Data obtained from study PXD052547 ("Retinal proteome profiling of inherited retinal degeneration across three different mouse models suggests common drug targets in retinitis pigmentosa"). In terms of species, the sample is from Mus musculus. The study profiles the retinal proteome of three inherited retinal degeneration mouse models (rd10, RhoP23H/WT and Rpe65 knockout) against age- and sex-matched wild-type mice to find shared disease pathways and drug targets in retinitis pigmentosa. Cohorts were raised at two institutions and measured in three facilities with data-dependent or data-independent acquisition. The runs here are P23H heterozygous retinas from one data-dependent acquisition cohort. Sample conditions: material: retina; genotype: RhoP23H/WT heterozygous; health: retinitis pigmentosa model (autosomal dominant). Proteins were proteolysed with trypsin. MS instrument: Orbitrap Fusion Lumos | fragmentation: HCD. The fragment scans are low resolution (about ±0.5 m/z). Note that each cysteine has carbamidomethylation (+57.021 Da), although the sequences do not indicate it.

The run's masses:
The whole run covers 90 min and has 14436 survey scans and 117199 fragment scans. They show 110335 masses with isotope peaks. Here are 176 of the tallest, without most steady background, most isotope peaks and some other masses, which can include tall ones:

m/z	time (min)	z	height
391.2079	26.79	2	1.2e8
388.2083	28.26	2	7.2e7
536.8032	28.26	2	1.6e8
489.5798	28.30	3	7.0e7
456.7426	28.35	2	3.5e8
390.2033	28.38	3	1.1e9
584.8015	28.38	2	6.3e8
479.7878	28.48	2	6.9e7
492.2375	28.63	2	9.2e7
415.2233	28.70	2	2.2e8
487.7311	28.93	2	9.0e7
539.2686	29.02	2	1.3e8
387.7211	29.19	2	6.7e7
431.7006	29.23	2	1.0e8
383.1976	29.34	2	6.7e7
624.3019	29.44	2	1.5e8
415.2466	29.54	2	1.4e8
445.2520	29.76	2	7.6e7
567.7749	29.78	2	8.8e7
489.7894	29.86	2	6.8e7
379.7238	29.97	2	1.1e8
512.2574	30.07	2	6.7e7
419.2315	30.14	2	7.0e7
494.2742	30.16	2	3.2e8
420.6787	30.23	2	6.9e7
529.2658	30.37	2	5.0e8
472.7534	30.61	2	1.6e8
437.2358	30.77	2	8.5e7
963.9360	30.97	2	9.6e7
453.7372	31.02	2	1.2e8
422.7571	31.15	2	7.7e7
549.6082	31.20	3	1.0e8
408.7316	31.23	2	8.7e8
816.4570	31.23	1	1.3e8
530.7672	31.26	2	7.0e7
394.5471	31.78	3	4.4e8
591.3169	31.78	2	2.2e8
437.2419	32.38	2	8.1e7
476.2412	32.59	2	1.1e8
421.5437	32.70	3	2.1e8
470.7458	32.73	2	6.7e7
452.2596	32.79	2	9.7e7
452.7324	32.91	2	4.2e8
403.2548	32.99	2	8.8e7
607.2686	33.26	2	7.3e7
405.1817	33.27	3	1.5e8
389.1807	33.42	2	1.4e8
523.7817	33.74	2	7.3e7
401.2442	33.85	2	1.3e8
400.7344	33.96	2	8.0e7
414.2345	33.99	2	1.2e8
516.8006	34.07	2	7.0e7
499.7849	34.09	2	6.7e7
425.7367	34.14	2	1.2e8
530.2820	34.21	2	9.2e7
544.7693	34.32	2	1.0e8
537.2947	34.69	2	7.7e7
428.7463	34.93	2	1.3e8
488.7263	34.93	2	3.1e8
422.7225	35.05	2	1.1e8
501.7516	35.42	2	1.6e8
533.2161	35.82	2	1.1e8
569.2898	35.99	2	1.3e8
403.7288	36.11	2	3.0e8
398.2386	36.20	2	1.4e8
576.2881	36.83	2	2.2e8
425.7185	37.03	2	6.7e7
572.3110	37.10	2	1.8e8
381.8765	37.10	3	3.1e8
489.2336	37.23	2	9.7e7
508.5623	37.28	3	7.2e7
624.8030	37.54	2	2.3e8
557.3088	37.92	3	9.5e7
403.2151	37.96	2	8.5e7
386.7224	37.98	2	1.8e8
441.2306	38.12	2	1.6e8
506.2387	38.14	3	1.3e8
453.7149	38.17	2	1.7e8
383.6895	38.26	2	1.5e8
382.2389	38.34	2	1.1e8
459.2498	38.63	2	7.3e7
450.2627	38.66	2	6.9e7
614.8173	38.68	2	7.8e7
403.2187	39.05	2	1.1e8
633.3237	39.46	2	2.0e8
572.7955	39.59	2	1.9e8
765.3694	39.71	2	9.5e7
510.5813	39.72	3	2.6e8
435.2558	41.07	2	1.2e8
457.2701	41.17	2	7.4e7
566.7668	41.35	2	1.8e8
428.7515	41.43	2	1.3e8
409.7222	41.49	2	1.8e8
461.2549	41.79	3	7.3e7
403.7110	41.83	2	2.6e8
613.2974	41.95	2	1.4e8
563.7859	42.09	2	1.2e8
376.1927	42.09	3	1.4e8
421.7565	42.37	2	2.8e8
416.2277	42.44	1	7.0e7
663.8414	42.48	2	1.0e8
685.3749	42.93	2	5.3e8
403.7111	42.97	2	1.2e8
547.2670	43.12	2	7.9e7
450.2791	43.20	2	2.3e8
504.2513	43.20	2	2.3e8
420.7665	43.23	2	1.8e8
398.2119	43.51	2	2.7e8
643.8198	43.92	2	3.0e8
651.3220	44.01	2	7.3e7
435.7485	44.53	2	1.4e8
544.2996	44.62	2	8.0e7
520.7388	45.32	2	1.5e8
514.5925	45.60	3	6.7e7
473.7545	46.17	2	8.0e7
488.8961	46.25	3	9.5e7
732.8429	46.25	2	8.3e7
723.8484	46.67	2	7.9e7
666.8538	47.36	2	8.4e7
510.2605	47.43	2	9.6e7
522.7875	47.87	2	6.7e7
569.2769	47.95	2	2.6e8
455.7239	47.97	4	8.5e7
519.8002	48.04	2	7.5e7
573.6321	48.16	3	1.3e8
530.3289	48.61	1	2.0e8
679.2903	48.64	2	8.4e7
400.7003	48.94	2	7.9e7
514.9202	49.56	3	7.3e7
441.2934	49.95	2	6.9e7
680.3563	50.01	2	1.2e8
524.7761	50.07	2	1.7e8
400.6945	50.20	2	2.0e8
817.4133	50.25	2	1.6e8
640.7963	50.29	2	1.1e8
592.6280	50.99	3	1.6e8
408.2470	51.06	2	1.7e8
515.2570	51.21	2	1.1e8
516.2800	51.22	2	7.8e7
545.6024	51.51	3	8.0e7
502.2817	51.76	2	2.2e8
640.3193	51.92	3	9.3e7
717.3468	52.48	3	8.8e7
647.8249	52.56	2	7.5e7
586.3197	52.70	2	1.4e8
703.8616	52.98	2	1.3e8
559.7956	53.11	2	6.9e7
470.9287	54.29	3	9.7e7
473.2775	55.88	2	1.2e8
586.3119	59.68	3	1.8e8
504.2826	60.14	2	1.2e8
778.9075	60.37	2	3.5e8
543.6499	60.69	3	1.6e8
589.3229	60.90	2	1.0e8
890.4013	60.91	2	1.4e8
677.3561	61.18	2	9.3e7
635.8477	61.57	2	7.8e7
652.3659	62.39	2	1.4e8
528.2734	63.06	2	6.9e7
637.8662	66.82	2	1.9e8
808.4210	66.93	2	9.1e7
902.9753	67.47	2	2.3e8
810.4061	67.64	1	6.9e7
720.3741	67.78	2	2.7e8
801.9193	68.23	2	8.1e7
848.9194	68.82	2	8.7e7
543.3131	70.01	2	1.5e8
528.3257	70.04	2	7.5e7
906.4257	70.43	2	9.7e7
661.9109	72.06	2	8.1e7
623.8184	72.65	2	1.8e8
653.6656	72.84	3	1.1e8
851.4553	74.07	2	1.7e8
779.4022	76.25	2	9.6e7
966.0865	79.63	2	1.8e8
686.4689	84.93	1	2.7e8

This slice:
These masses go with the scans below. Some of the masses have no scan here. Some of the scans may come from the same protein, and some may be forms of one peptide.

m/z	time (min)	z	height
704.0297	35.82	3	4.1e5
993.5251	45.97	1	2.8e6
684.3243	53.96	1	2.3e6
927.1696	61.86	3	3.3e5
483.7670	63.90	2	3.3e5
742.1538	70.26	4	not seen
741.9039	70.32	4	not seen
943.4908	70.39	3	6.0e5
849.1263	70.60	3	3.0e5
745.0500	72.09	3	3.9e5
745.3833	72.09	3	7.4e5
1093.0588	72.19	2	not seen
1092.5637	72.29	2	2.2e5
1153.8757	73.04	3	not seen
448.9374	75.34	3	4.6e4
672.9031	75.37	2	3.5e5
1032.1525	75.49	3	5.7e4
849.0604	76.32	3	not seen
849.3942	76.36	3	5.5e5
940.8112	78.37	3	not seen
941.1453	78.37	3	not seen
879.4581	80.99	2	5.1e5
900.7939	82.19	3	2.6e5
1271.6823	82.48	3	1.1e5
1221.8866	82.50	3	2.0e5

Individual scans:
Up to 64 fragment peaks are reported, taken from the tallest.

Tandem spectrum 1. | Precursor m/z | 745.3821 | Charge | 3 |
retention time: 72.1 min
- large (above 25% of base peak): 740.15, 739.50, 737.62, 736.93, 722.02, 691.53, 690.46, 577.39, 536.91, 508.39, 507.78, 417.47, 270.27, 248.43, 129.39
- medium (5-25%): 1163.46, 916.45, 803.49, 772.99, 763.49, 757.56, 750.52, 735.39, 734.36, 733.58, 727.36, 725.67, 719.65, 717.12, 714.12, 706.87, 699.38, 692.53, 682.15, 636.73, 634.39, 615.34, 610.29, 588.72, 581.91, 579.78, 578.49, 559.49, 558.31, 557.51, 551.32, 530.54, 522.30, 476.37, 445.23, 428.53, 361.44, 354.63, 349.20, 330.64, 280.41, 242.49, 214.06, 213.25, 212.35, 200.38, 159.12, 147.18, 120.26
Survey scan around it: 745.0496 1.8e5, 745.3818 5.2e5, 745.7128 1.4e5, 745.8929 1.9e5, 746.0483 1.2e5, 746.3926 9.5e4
Assigned peaks: 690.46 is y6, 577.39 is y5, 129.39 is y1-H2O, 248.43 is y2, 739.50 is p-H2O+++, 559.49 is y5-H2O, 610.29 is b11++, 578.49 is y5 isotope, 615.34 is y12++, 476.37 is y4, 361.44 is y3, 428.53 is b3, 803.49 is y7, 120.26 is immonium F, 159.12 is immonium W, 242.49 is b2, 147.18 is y1, 581.91 is b10++
Possible sequences:
1) KIWCFGPDGTGPNILTDITK selected as M+1	55%
2) KIWCFGPDGTGPN[+0.9840]ILTDITK	30%
Deamidation and a 13C precursor both add about 1 Da.
Protein: Elongation factor 2 (Eef2, P58252)

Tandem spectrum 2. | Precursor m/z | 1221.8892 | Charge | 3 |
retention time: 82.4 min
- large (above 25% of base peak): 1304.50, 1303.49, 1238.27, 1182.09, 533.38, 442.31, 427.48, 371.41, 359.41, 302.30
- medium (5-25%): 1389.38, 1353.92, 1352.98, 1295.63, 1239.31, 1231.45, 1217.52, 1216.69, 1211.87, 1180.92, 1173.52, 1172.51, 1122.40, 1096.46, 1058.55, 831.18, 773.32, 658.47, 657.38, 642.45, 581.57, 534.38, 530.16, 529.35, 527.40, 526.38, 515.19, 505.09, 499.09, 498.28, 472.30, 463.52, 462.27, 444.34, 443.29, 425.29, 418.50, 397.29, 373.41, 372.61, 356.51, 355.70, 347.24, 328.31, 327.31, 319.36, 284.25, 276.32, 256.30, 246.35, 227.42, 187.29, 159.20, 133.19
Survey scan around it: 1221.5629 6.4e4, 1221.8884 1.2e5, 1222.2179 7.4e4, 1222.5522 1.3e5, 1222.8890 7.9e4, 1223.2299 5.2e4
Assigned peaks: 533.38 is b5, 1303.49 is y24++ or b24++, 302.30 is b3, 359.41 is y3, 462.27 is b4, 187.29 is b2, 534.38 is b5 isotope, 642.45 is y6, 472.30 is y4 or y9++, 529.35 is y5, 1058.55 is b10, 515.19 is b5-H2O, 1352.98 is y25++, 246.35 is y2, 159.20 is a2, 284.25 is b3-H2O
Possible sequences:
1) DADCAPEEAVMIGDDCRDDVDGAQNIGMLGILVK selected as M+1	70%
2) DADCAPEEAVMIGDDCRDDVDGAQN[+0.9840]IGMLGILVK	10%
3) DADCAPEEAVMIGDDCRDDVDGAQ[+0.9840]NIGMLGILVK	5%
Protein: Haloacid dehalogenase-like hydrolase domain-containing protein 2 (Hdhd2, Q3UGR5)

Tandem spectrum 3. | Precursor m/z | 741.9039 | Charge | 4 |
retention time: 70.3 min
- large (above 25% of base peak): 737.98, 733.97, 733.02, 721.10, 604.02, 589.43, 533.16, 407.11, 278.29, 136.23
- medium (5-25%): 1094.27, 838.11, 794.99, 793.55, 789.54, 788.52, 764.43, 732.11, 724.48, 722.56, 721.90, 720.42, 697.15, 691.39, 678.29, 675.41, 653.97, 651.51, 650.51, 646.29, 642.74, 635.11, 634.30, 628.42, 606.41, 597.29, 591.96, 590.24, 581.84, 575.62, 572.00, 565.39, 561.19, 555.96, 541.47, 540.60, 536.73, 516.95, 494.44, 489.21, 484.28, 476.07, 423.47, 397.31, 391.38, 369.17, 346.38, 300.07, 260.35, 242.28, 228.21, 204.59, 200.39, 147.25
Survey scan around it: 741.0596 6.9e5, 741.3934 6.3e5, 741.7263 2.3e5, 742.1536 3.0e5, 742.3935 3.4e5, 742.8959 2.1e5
Assigned peaks: 589.43 is b11++, 533.16 is b10++, 732.11 is y13++, 788.52 is y14++, 838.11 is y15++, 397.31 is b4, 555.96 is y10++, 489.21 is y4, 724.48 is b7, 476.07 is b9++ or b5-H2O
Possible sequences:
1) DSGHPETLINLIVLSQHLGKPPEVTNR	99%
Protein: Coatomer subunit epsilon (Cope, O89079)

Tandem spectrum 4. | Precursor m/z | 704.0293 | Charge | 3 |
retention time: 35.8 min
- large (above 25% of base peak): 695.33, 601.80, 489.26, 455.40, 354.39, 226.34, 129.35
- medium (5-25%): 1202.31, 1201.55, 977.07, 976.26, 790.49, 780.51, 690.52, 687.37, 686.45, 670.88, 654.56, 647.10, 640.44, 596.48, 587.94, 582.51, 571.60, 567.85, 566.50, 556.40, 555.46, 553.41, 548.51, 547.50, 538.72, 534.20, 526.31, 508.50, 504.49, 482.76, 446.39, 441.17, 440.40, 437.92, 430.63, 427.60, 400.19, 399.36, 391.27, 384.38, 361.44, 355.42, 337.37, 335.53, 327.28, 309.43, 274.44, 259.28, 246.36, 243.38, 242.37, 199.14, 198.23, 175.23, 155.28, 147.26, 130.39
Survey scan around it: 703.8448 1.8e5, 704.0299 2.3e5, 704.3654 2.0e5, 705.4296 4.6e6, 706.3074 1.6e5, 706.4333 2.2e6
Assigned peaks: 601.80 is y11++, 129.35 is y1-H2O, 555.46 is b5, 780.51 is b7, 147.26 is y1, 427.60 is b4, 654.56 is y5, 440.40 is y7++, 242.37 is b2, 508.50 is y4-H2O, 399.36 is a4, 526.31 is y4, 556.40 is b5 isotope, 1201.55 is y11
Possible sequences:
1) KIGQQPQQPGAPPQQDYTK selected as M+1	55%
2) KIGQQPQQPGAPPQ[+0.9840]QDYTK	15%
3) KIGQQPQQ[+0.9840]PGAPPQQDYTK	15%
Protein: Far upstream element-binding protein 2 (Khsrp, Q3U0V1), if the peptide is right

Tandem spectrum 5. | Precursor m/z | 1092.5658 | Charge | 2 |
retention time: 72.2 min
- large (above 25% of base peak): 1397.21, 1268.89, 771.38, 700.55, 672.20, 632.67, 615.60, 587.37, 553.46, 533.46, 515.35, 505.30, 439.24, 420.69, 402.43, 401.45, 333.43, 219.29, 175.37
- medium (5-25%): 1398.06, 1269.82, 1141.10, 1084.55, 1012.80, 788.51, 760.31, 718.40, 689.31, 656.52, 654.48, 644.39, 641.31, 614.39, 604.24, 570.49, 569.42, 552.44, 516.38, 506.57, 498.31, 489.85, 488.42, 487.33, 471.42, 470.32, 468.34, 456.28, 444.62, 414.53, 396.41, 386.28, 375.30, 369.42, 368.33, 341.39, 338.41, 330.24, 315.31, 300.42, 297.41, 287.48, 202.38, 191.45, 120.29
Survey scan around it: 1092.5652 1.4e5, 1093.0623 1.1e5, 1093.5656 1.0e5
Assigned peaks: 771.38 is y6, 553.46 is y4, 700.55 is y5, 515.35 is b5-H2O, 632.67 is b6, 615.60 is b6-NH3, 439.24 is y3, 533.46 is b5, 333.43 is b3, 1268.89 is y10 or b12-NH3, 175.37 is y1, 219.29 is b2, 402.43 is b4-H2O, 315.31 is b3-H2O, 614.39 is b6-H2O, 788.51 is b8, 338.41 is y2, 689.31 is b7, 1012.80 is y8, 191.45 is a2
Possible sequences:
1) FANSLVGVQQQLQAFNTYR	99%
Protein: Spectrin beta chain, non-erythrocytic 1 (Sptbn1, Q62261)

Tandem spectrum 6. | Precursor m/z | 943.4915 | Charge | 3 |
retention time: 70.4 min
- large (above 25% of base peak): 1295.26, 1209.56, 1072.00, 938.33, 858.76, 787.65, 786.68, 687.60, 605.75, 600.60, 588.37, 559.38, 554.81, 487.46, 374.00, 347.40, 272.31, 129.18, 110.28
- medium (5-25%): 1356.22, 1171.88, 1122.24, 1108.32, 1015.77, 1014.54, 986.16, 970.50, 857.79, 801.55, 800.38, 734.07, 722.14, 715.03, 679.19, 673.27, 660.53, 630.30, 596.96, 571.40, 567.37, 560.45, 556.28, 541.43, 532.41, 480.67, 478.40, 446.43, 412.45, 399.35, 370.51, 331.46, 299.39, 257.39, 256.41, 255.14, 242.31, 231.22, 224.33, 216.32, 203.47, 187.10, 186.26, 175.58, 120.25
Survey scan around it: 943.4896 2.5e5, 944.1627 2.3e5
Assigned peaks: 786.68 is y6, 687.60 is b6, 787.65 is y6 isotope, 272.31 is y2, 588.37 is b5, 600.60 is y5, 110.28 is immonium H, 487.46 is y4, 857.79 is y7 or b8, 571.40 is b5-NH3, 1015.77 is a10, 242.31 is b2, 673.27 is b13++, 120.25 is immonium F, 299.39 is b3, 175.58 is y1, 986.16 is y17++ or b18++, 224.33 is b2-H2O
Possible sequences:
1) KLGCEVLGVSVDSQFTHLAWINTPR selected as M+1	55%
2) KLGCEVLGVSVDSQFTHLAWIN[+0.9840]TPR	5%
Deamidation and a 13C precursor both add about 1 Da.
Protein: Peroxiredoxin-2 (Prdx2, Q61171), if the peptide is right

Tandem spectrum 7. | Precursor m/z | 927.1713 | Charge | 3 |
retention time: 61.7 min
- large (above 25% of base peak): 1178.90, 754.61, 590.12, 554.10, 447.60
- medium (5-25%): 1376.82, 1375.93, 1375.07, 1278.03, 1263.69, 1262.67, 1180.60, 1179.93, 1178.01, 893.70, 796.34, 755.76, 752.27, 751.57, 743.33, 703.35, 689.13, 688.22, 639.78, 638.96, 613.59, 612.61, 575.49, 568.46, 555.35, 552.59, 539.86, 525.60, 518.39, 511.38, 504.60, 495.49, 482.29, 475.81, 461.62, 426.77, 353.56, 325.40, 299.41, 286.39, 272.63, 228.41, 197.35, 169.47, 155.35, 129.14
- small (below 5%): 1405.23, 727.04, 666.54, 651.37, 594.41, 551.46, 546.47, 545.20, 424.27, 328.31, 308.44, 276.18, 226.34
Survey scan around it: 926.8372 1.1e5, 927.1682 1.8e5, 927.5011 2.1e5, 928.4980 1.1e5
Assigned peaks: 447.60 is y8++, 554.10 is b13++, 1178.90 is y11, 754.61 is b9, 568.46 is y5, 1375.07 is y13, 638.96 is b15++, 1375.93 is y13 isotope, 703.35 is b16++, 688.22 is y13++, 475.81 is b11++, 1179.93 is y11 isotope, 325.40 is y3-H2O, 755.76 is b9 isotope, 525.60 is b12++, 612.61 is b7, 1178.01 is b14, 893.70 is y8, 299.41 is b3, 751.57 is b17++, 551.46 is y5-NH3, 666.54 is b8-NH3, 594.41 is b7-H2O
Possible sequences:
1) KAVQGGAAAPVVGAVQPVPGMPPMPQAPR selected as M+1	85%
Protein: U1 small nuclear ribonucleoprotein A (Snrpa, Q62189)

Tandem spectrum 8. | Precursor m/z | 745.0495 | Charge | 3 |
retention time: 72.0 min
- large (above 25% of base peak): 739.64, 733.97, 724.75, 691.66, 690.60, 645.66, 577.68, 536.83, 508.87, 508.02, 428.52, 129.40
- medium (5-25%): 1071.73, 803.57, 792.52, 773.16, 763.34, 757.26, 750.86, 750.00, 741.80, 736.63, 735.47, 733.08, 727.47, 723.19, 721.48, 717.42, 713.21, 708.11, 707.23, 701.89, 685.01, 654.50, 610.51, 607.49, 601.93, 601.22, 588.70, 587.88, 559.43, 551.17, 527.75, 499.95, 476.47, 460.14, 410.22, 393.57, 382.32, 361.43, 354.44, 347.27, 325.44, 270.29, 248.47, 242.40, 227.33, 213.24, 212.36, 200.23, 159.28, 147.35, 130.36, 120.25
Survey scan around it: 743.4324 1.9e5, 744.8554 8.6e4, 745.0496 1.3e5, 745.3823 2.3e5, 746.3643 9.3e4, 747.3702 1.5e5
Assigned peaks: 690.60 is y6, 577.68 is y5, 508.02 is y9++, 129.40 is y1-H2O, 691.66 is y6 isotope, 428.52 is b3, 735.47 is b5, 803.57 is y7, 248.47 is y2, 476.47 is y4, 721.48 is y14++, 361.43 is y3, 559.43 is y5-H2O, 242.40 is b2, 792.52 is b6, 750.00 is y15++, 159.28 is immonium W, 120.25 is immonium F, 147.35 is y1, 610.51 is b11++, 1071.73 is y10
Possible sequences:
1) KIWCFGPDGTGPNILTDITK	99%
Protein: Elongation factor 2 (Eef2, P58252)

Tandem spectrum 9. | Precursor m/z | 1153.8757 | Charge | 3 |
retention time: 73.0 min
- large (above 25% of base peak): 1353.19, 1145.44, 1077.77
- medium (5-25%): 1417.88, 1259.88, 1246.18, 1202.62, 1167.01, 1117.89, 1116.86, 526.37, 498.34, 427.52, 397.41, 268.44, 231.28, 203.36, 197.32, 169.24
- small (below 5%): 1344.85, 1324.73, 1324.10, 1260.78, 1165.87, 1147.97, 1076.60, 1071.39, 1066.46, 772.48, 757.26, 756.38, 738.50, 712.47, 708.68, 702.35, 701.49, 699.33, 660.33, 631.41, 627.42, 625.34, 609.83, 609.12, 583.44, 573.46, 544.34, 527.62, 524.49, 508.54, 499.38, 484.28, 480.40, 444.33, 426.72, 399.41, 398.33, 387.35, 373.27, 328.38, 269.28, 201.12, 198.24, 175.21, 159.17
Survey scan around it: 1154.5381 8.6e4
Assigned peaks: 1259.88 is y22++, 1116.86 is y19++, 1167.01 is y20++, 231.28 is b2, 427.52 is b4 or y3-NH3, 203.36 is a2, 498.34 is b5, 328.38 is b3, 627.42 is b6, 444.33 is y3, 756.38 is b7, 480.40 is b5-H2O, 738.50 is b7-H2O, 573.46 is y4, 175.21 is y1
Possible sequences:
1) TEPVAEEGEDAVTMLSAPEALTEEEQ[+0.9840]EELRR	75%
2) TEPVAEEGEDAVTMLSAPEALTEEEQEELRR selected as M+1	10%
Deamidation and a 13C precursor both add about 1 Da.
Protein: Tumor protein D52 (Tpd52, Q62393)

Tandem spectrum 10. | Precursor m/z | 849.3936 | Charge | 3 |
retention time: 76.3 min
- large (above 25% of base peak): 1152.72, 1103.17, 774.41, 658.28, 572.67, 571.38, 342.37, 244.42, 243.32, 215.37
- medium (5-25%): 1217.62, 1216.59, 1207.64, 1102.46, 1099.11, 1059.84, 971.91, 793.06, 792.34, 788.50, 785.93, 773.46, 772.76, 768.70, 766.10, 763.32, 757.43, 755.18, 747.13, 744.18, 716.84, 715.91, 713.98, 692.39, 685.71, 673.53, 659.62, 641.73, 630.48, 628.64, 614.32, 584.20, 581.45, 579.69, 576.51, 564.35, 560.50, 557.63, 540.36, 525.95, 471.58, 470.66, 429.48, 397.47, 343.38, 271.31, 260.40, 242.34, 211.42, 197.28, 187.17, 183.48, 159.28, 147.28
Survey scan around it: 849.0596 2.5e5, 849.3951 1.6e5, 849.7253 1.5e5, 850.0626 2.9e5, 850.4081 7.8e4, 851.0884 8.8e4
Assigned peaks: 243.32 is b2, 215.37 is a2, 658.28 is y5, 342.37 is b3, 159.28 is immonium W, 773.46 is y6, 429.48 is b4, 397.47 is y3, 147.28 is y1, 766.10 is y12++, 540.36 is y4-NH3, 1216.59 is y20++
Possible sequences:
1) LEVSDDLENVCNWVVDTCLHK selected as M+1	40%
2) LEVSDDLENVCN[+0.9840]WVVDTCLHK	30%
3) LEVSDDLEN[+0.9840]VCNWVVDTCLHK	15%
Protein: Protein phosphatase 1B (Ppm1b, P36993)

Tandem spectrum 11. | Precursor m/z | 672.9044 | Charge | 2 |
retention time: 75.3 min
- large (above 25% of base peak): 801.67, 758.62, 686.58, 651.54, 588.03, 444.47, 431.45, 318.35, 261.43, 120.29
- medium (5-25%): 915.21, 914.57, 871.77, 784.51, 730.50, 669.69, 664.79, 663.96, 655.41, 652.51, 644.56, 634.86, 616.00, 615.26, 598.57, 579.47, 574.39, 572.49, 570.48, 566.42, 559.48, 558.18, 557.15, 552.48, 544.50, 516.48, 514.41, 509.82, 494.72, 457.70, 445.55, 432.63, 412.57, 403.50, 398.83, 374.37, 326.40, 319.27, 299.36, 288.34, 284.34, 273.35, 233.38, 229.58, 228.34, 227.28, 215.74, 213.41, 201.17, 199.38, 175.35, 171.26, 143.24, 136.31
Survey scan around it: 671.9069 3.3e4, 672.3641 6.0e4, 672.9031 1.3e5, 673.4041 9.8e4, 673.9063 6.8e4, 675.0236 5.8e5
Assigned peaks: 318.35 is b3, 120.29 is immonium F, 431.45 is b4, 801.67 is y7, 444.47 is y4, 686.58 is y6, 588.03 is y10++, 403.50 is a4, 544.50 is b5, 175.35 is y1, 445.55 is y4 isotope, 171.26 is b2, 143.24 is a2, 288.34 is y2, 914.57 is y8, 516.48 is a5, 663.96 is p-H2O++, 432.63 is b4 isotope, 644.56 is y11++, 598.57 is y5-NH3, 730.50 is b7, 669.69 is y6-NH3
Possible sequences:
1) GLFIIDAK[+43.0058]GVLR	90%
Protein: Peroxiredoxin-2 (Prdx2, Q61171)

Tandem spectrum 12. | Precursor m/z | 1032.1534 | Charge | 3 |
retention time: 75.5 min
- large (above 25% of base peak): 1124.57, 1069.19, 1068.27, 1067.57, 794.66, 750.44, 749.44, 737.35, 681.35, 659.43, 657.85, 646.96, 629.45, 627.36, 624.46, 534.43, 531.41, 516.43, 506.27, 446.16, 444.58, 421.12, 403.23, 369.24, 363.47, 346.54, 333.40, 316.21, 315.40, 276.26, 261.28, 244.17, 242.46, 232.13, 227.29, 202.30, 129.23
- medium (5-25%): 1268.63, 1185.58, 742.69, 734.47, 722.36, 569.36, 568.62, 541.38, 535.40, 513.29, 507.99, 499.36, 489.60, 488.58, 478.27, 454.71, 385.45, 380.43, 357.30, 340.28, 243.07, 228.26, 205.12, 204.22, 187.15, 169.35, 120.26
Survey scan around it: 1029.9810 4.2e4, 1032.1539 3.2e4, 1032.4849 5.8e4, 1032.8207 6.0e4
Assigned peaks: 333.40 is y3, 506.27 is b4, 232.13 is b2, 446.16 is y4, 1067.57 is b9 or b19++, 629.45 is y6-H2O, 205.12 is y2, 478.27 is a4, 120.26 is immonium F, 204.22 is a2, 187.15 is y2-H2O
Possible sequences:
1) CANCPYLGMPAFKPGEQVLLSNSNLQDA	90%
Protein: Anamorsin (Ciapin1, Q8WTY4)

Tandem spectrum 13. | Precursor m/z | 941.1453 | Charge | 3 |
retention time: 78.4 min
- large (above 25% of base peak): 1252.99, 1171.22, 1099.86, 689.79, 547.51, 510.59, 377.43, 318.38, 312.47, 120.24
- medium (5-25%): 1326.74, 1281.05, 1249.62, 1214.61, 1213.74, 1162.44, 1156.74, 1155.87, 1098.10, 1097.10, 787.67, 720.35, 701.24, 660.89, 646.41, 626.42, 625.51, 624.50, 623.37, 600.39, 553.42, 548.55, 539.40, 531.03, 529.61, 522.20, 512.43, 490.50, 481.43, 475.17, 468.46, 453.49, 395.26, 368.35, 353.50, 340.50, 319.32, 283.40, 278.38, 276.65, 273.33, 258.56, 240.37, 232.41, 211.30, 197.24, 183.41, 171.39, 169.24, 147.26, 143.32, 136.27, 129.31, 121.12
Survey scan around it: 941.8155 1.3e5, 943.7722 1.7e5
Assigned peaks: 1171.22 is y20++, 120.24 is immonium F, 689.79 is y12++, 1252.99 is y21++, 318.38 is b3, 547.51 is y5, 377.43 is y3, 143.32 is a2, 453.49 is a4, 646.41 is y6, 171.39 is b2, 136.27 is immonium Y, 548.55 is y5 isotope, 1162.44 is y20-H2O++, 481.43 is b4, 129.31 is y1-H2O, 147.26 is y1, 490.50 is y4, 529.61 is y5-H2O
Possible sequences:
1) GLFYFDNSFRPVPLEQ[+0.9840]TYVGITEK	45%
2) GLFYFDNSFRPVPLEQTYVGITEK selected as M+1	35%
3) GLFYFDN[+0.9840]SFRPVPLEQTYVGITEK	10%
Protein: U5 small nuclear ribonucleoprotein 200 kDa helicase (Snrnp200, Q6P4T2)

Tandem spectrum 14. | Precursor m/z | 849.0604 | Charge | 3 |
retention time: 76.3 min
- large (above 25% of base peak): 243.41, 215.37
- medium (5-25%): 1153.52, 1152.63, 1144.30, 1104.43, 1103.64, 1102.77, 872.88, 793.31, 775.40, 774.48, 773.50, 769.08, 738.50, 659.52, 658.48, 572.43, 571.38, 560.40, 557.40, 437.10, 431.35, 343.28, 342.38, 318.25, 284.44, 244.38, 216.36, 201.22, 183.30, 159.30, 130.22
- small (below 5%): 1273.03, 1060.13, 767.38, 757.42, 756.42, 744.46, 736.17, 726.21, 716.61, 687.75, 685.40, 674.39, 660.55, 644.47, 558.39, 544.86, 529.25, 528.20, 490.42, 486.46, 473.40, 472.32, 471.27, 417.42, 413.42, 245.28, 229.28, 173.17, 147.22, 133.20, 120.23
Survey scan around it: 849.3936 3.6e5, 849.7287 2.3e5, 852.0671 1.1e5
Assigned peaks: 243.41 is b2, 215.37 is a2, 773.50 is y6, 658.48 is y5, 159.30 is immonium W, 1102.77 is y18++, 284.44 is y2, 774.48 is y6 isotope, 342.38 is b3, 557.40 is y4, 130.22 is y1-NH3, 486.46 is y8++, 716.61 is y11++, 147.22 is y1
Possible sequences:
1) LEVSDDLENVCNWVVDTCLHK	99%
Protein: Protein phosphatase 1B (Ppm1b, P36993)

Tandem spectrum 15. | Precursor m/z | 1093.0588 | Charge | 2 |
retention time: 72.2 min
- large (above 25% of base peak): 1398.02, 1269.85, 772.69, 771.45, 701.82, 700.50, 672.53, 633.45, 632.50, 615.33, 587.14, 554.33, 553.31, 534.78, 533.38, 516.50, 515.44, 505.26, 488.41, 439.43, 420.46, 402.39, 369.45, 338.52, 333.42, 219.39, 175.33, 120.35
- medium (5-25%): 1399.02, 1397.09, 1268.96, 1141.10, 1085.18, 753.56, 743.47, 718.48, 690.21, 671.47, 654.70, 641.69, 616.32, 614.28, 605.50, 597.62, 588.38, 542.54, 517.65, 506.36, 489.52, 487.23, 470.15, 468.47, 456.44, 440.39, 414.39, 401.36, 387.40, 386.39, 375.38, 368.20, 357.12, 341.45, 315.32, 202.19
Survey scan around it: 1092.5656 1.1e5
Assigned peaks: 771.45 is y6, 700.50 is y5, 553.31 is y4, 533.38 is b5, 402.39 is b4-H2O, 516.50 is b5-NH3, 420.46 is b4, 515.44 is b5-H2O, 439.43 is y3, 338.52 is y2, 175.33 is y1, 554.33 is y4 isotope, 333.42 is b3, 1269.85 is y10, 1398.02 is y11, 219.39 is b2, 632.50 is b6, 672.53 is b7-NH3, 1268.96 is b12-H2O, 315.32 is b3-H2O, 1399.02 is y11 isotope, 671.47 is b7-H2O, 440.39 is y3 isotope, 517.65 is b5-NH3 isotope, 753.56 is y6-H2O
Possible sequences:
1) FANSLVGVQQQ[+0.9840]LQAFNTYR	35%
2) FANSLVGVQQQLQ[+0.9840]AFNTYR	15%
3) FANSLVGVQ[+0.9840]QQLQAFNTYR	15%
4) FANSLVGVQQ[+0.9840]QLQAFNTYR	15%
The peaks do not settle the modification site.
Protein: Spectrin beta chain, non-erythrocytic 1 (Sptbn1, Q62261)

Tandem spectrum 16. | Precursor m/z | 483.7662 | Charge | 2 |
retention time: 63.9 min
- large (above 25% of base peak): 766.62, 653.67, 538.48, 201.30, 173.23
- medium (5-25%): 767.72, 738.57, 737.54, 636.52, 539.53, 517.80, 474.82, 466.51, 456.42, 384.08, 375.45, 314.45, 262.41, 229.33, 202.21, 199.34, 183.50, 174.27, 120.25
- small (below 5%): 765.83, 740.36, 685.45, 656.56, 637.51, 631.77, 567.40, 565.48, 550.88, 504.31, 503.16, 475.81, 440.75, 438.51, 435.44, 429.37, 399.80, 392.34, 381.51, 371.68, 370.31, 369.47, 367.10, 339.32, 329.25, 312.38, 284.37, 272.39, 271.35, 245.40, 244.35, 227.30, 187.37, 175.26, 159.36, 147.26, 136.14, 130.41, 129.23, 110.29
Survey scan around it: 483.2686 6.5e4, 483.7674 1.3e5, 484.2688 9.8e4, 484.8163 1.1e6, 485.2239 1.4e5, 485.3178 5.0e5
Assigned peaks: 173.23 is a2, 766.62 is y6, 201.30 is b2, 653.67 is y5, 538.48 is y4, 384.08 is y6++, 767.72 is y6 isotope, 474.82 is p-H2O++, 375.45 is y3, 262.41 is y2, 314.45 is b3, 539.53 is y4 isotope, 636.52 is y5-NH3, 244.35 is y2-H2O, 429.37 is b4
Possible sequences:
1) SILDYISR	99%
Protein: ABPBG15_bg17 (Abpbg15_bg17, A0A089N3E7)

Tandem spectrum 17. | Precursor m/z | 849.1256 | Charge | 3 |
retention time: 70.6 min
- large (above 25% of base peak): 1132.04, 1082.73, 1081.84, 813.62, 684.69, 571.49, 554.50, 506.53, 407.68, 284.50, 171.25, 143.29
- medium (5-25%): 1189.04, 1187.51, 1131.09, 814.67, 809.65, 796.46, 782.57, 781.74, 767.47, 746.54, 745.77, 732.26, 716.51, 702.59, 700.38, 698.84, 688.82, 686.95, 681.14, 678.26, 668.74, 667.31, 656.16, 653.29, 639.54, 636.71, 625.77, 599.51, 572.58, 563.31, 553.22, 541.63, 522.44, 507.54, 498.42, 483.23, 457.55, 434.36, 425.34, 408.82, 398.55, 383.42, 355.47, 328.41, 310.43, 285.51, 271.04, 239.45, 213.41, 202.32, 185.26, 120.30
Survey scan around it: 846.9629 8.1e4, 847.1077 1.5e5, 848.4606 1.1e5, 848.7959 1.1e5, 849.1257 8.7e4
Assigned peaks: 813.62 is y8, 407.68 is y8++, 284.50 is b3, 171.25 is b2, 143.29 is a2, 1081.84 is y21++, 814.67 is y8 isotope, 383.42 is b4, 781.74 is b15++, 498.42 is b5, 716.51 is y7, 1131.09 is y22++, 688.82 is b13++
Possible sequences:
1) AVLVDLNGTLHIEDAAVPGAQEALK selected as M+1	60%
2) AVLVDLN[+0.9840]GTLHIEDAAVPGAQEALK	15%
Protein: Haloacid dehalogenase-like hydrolase domain-containing protein 2 (Hdhd2, Q3UGR5), if the peptide is right

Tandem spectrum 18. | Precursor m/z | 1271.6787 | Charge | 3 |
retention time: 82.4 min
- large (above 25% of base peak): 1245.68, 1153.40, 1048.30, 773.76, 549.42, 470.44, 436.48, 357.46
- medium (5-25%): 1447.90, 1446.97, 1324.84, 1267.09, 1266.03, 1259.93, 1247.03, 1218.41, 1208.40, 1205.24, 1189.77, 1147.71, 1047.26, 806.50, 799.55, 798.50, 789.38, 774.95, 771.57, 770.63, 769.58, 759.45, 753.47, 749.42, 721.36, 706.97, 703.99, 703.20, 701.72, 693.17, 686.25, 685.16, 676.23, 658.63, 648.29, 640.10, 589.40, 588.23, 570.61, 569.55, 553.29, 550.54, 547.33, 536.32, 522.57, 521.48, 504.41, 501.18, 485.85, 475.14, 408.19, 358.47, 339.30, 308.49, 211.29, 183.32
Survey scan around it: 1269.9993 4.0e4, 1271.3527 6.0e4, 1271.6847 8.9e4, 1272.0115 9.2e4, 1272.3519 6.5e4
Assigned peaks: 1048.30 is y19++, 1153.40 is y21++, 357.46 is y3, 470.44 is y4, 1245.68 is y23++, 1266.03 is p-H2O+++, 1446.97 is y27++, 339.30 is y3-H2O, 1205.24 is y34+++, 806.50 is b8, 693.17 is b7 or y19-H2O+++, 1324.84 is y25++, 569.55 is y5, 504.41 is b5-H2O, 1147.71 is b11-H2O, 183.32 is b2-H2O, 358.47 is y3 isotope, 1208.40 is y22-H2O++, 789.38 is b8-NH3, 769.58 is y7
Possible sequences:
1) LSSSFGNLDPFGTGQPLPPLQIPQ[+0.9840]QSAQHSIVLPLK	25%
2) LSSSFGNLDPFGTGQPLPPLQIPQQ[+0.9840]SAQHSIVLPLK	25%
3) LSSSFGNLDPFGTGQPLPPLQ[+0.9840]IPQQSAQHSIVLPLK	20%
4) LSSSFGNLDPFGTGQPLPPLQIPQQSAQ[+0.9840]HSIVLPLK	15%
The peaks do not settle the modification site.
Protein: Protein transport protein Sec31A (Sec31a, Q3UPL0)

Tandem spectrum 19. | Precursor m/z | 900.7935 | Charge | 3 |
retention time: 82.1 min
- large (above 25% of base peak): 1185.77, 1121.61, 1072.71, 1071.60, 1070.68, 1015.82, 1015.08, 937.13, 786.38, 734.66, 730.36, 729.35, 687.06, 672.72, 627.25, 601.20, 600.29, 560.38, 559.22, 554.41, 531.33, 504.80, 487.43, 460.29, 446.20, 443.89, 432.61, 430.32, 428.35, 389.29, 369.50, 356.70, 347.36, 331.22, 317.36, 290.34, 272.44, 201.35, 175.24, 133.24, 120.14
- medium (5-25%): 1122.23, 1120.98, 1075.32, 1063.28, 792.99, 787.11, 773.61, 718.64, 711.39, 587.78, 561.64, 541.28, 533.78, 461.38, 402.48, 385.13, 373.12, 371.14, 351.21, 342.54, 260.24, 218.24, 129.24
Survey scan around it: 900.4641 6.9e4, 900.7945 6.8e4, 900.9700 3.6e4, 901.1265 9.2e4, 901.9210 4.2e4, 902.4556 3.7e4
Assigned peaks: 1015.08 is y18++, 559.22 is b5, 460.29 is b4, 331.22 is b3, 1071.60 is y19++, 786.38 is y6 or y13++, 600.29 is y5, 272.44 is y2, 487.43 is y4, 1185.77 is y21++, 554.41 is y9++, 937.13 is y16++, 175.24 is y1, 120.14 is immonium F, 729.35 is b7, 461.38 is b4 isotope, 541.28 is b5-H2O, 1120.98 is y20++, 711.39 is b7-H2O, 373.12 is y3
Possible sequences:
1) LGCEVLGVSVDSQ[+0.9840]FTHLAWINTPR	75%
2) LGCEVLGVSVDSQFTHLAWINTPR selected as M+1	5%
Protein: Peroxiredoxin-2 (Prdx2, Q61171), if the peptide is right

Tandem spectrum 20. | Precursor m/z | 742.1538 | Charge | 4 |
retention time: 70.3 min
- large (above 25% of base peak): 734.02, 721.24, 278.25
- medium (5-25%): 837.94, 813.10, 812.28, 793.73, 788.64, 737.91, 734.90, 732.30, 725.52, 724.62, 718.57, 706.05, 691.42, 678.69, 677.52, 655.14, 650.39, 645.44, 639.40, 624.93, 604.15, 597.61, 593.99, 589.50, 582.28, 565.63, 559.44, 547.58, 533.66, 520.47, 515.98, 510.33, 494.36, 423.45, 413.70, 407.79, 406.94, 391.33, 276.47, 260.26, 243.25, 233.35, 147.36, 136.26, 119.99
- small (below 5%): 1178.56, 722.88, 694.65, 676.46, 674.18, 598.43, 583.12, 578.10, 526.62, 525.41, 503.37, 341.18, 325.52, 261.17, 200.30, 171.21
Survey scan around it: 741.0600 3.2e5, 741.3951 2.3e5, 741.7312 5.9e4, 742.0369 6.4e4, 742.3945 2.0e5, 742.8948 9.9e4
Assigned peaks: no assignments
Possible sequences: not identified

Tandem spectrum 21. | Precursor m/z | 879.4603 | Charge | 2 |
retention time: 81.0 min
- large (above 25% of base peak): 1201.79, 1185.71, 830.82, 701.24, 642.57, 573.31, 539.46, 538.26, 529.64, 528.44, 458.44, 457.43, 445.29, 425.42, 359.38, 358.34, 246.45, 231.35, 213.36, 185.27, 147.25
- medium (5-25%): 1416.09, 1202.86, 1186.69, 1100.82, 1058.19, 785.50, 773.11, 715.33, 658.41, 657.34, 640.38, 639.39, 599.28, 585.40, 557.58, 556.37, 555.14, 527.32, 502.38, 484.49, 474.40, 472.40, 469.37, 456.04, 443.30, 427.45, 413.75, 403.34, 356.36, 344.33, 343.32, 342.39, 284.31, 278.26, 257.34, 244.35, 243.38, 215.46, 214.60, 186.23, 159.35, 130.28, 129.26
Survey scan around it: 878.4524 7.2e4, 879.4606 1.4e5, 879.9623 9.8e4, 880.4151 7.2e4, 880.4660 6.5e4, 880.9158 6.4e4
Assigned peaks: 830.82 is y8, 359.38 is y3, 529.64 is y5 or y10++, 213.36 is b2-H2O, 642.57 is y6, 573.31 is b6, 147.25 is y1, 246.45 is y2, 445.29 is b4, 1185.71 is y11, 231.35 is b2, 701.24 is b7, 427.45 is b4-H2O, 472.40 is y4, 715.33 is y14++, 130.28 is y1-NH3, 555.14 is b6-H2O, 474.40 is a5, 1186.69 is y11 isotope, 502.38 is b5, 129.26 is y1-H2O, 342.39 is y3-NH3
Possible sequences:
1) DDVDGAQNIGMLGILVK	99%
Protein: Haloacid dehalogenase-like hydrolase domain-containing protein 2 (Hdhd2, Q3UGR5)

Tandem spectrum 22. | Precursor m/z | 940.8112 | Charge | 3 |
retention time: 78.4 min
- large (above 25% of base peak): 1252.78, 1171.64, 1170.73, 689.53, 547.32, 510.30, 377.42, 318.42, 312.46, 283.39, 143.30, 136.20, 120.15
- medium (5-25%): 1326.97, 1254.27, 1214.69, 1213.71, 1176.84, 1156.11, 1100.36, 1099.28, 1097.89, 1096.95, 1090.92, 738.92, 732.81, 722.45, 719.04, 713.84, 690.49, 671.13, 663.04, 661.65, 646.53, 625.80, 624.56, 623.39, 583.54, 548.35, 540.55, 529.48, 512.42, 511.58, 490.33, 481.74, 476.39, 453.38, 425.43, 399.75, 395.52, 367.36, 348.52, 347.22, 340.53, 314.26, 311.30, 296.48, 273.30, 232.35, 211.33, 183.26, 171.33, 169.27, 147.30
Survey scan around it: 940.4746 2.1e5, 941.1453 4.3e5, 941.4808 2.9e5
Assigned peaks: 120.15 is immonium F, 318.42 is b3, 547.32 is y5, 689.53 is y12++, 143.30 is a2, 377.42 is y3, 136.20 is immonium Y, 1170.73 is y20++, 147.30 is y1, 646.53 is y6, 453.38 is a4, 529.48 is y5-H2O, 722.45 is b12++, 490.33 is y4, 548.35 is y5 isotope, 171.33 is b2
Possible sequences:
1) GLFYFDNSFRPVPLEQTYVGITEK	99%
Protein: U5 small nuclear ribonucleoprotein 200 kDa helicase (Snrnp200, Q6P4T2)

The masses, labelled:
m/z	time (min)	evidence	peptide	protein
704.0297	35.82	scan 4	KIGQQPQQPGAPPQQDYTK selected as M+1 (uncertain)	Khsrp, if the peptide is right
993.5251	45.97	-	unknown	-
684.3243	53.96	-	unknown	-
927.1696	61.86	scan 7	KAVQGGAAAPVVGAVQPVPGMPPMPQAPR selected as M+1	Snrpa
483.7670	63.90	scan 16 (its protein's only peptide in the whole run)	SILDYISR	ABPBG15_bg17 (A0A089N3E7) (rests on one peptide)
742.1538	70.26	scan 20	unknown	-
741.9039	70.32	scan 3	DSGHPETLINLIVLSQHLGKPPEVTNR	Cope
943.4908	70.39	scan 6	KLGCEVLGVSVDSQFTHLAWINTPR selected as M+1 (uncertain)	Prdx2, if the peptide is right
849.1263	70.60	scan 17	AVLVDLNGTLHIEDAAVPGAQEALK selected as M+1 (uncertain)	Hdhd2, if the peptide is right
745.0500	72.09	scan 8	KIWCFGPDGTGPNILTDITK	Eef2
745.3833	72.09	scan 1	KIWCFGPDGTGPNILTDITK selected as M+1 (uncertain)	Eef2
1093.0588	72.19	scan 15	FANSLVGVQQQ[+0.9840]LQAFNTYR (site uncertain)	Sptbn1
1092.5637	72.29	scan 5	FANSLVGVQQQLQAFNTYR	Sptbn1
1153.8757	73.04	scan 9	TEPVAEEGEDAVTMLSAPEALTEEEQ[+0.9840]EELRR (uncertain)	Tpd52
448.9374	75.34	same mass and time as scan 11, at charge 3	GLFIIDAK[+43.0058]GVLR	Prdx2
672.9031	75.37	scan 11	GLFIIDAK[+43.0058]GVLR	Prdx2
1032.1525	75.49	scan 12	CANCPYLGMPAFKPGEQVLLSNSNLQDA	Ciapin1
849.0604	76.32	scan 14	LEVSDDLENVCNWVVDTCLHK	Ppm1b
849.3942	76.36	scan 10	LEVSDDLENVCNWVVDTCLHK selected as M+1 (modification uncertain)	Ppm1b
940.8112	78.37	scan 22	GLFYFDNSFRPVPLEQTYVGITEK	Snrnp200
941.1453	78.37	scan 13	GLFYFDNSFRPVPLEQ[+0.9840]TYVGITEK (modification uncertain)	Snrnp200
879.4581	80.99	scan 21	DDVDGAQNIGMLGILVK	Hdhd2
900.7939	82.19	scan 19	LGCEVLGVSVDSQ[+0.9840]FTHLAWINTPR (uncertain)	Prdx2, if the peptide is right
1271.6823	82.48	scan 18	LSSSFGNLDPFGTGQPLPPLQIPQ[+0.9840]QSAQHSIVLPLK (site uncertain)	Sec31a
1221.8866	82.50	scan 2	DADCAPEEAVMIGDDCRDDVDGAQNIGMLGILVK selected as M+1 (modification uncertain)	Hdhd2

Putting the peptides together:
- Scans 2 and 21: 2 peptides of Haloacid dehalogenase-like hydrolase domain-containing protein 2 (Hdhd2, Q3UGR5). These scans cover residues 191-224 of its 259 residues. Scan 17 may belong here too.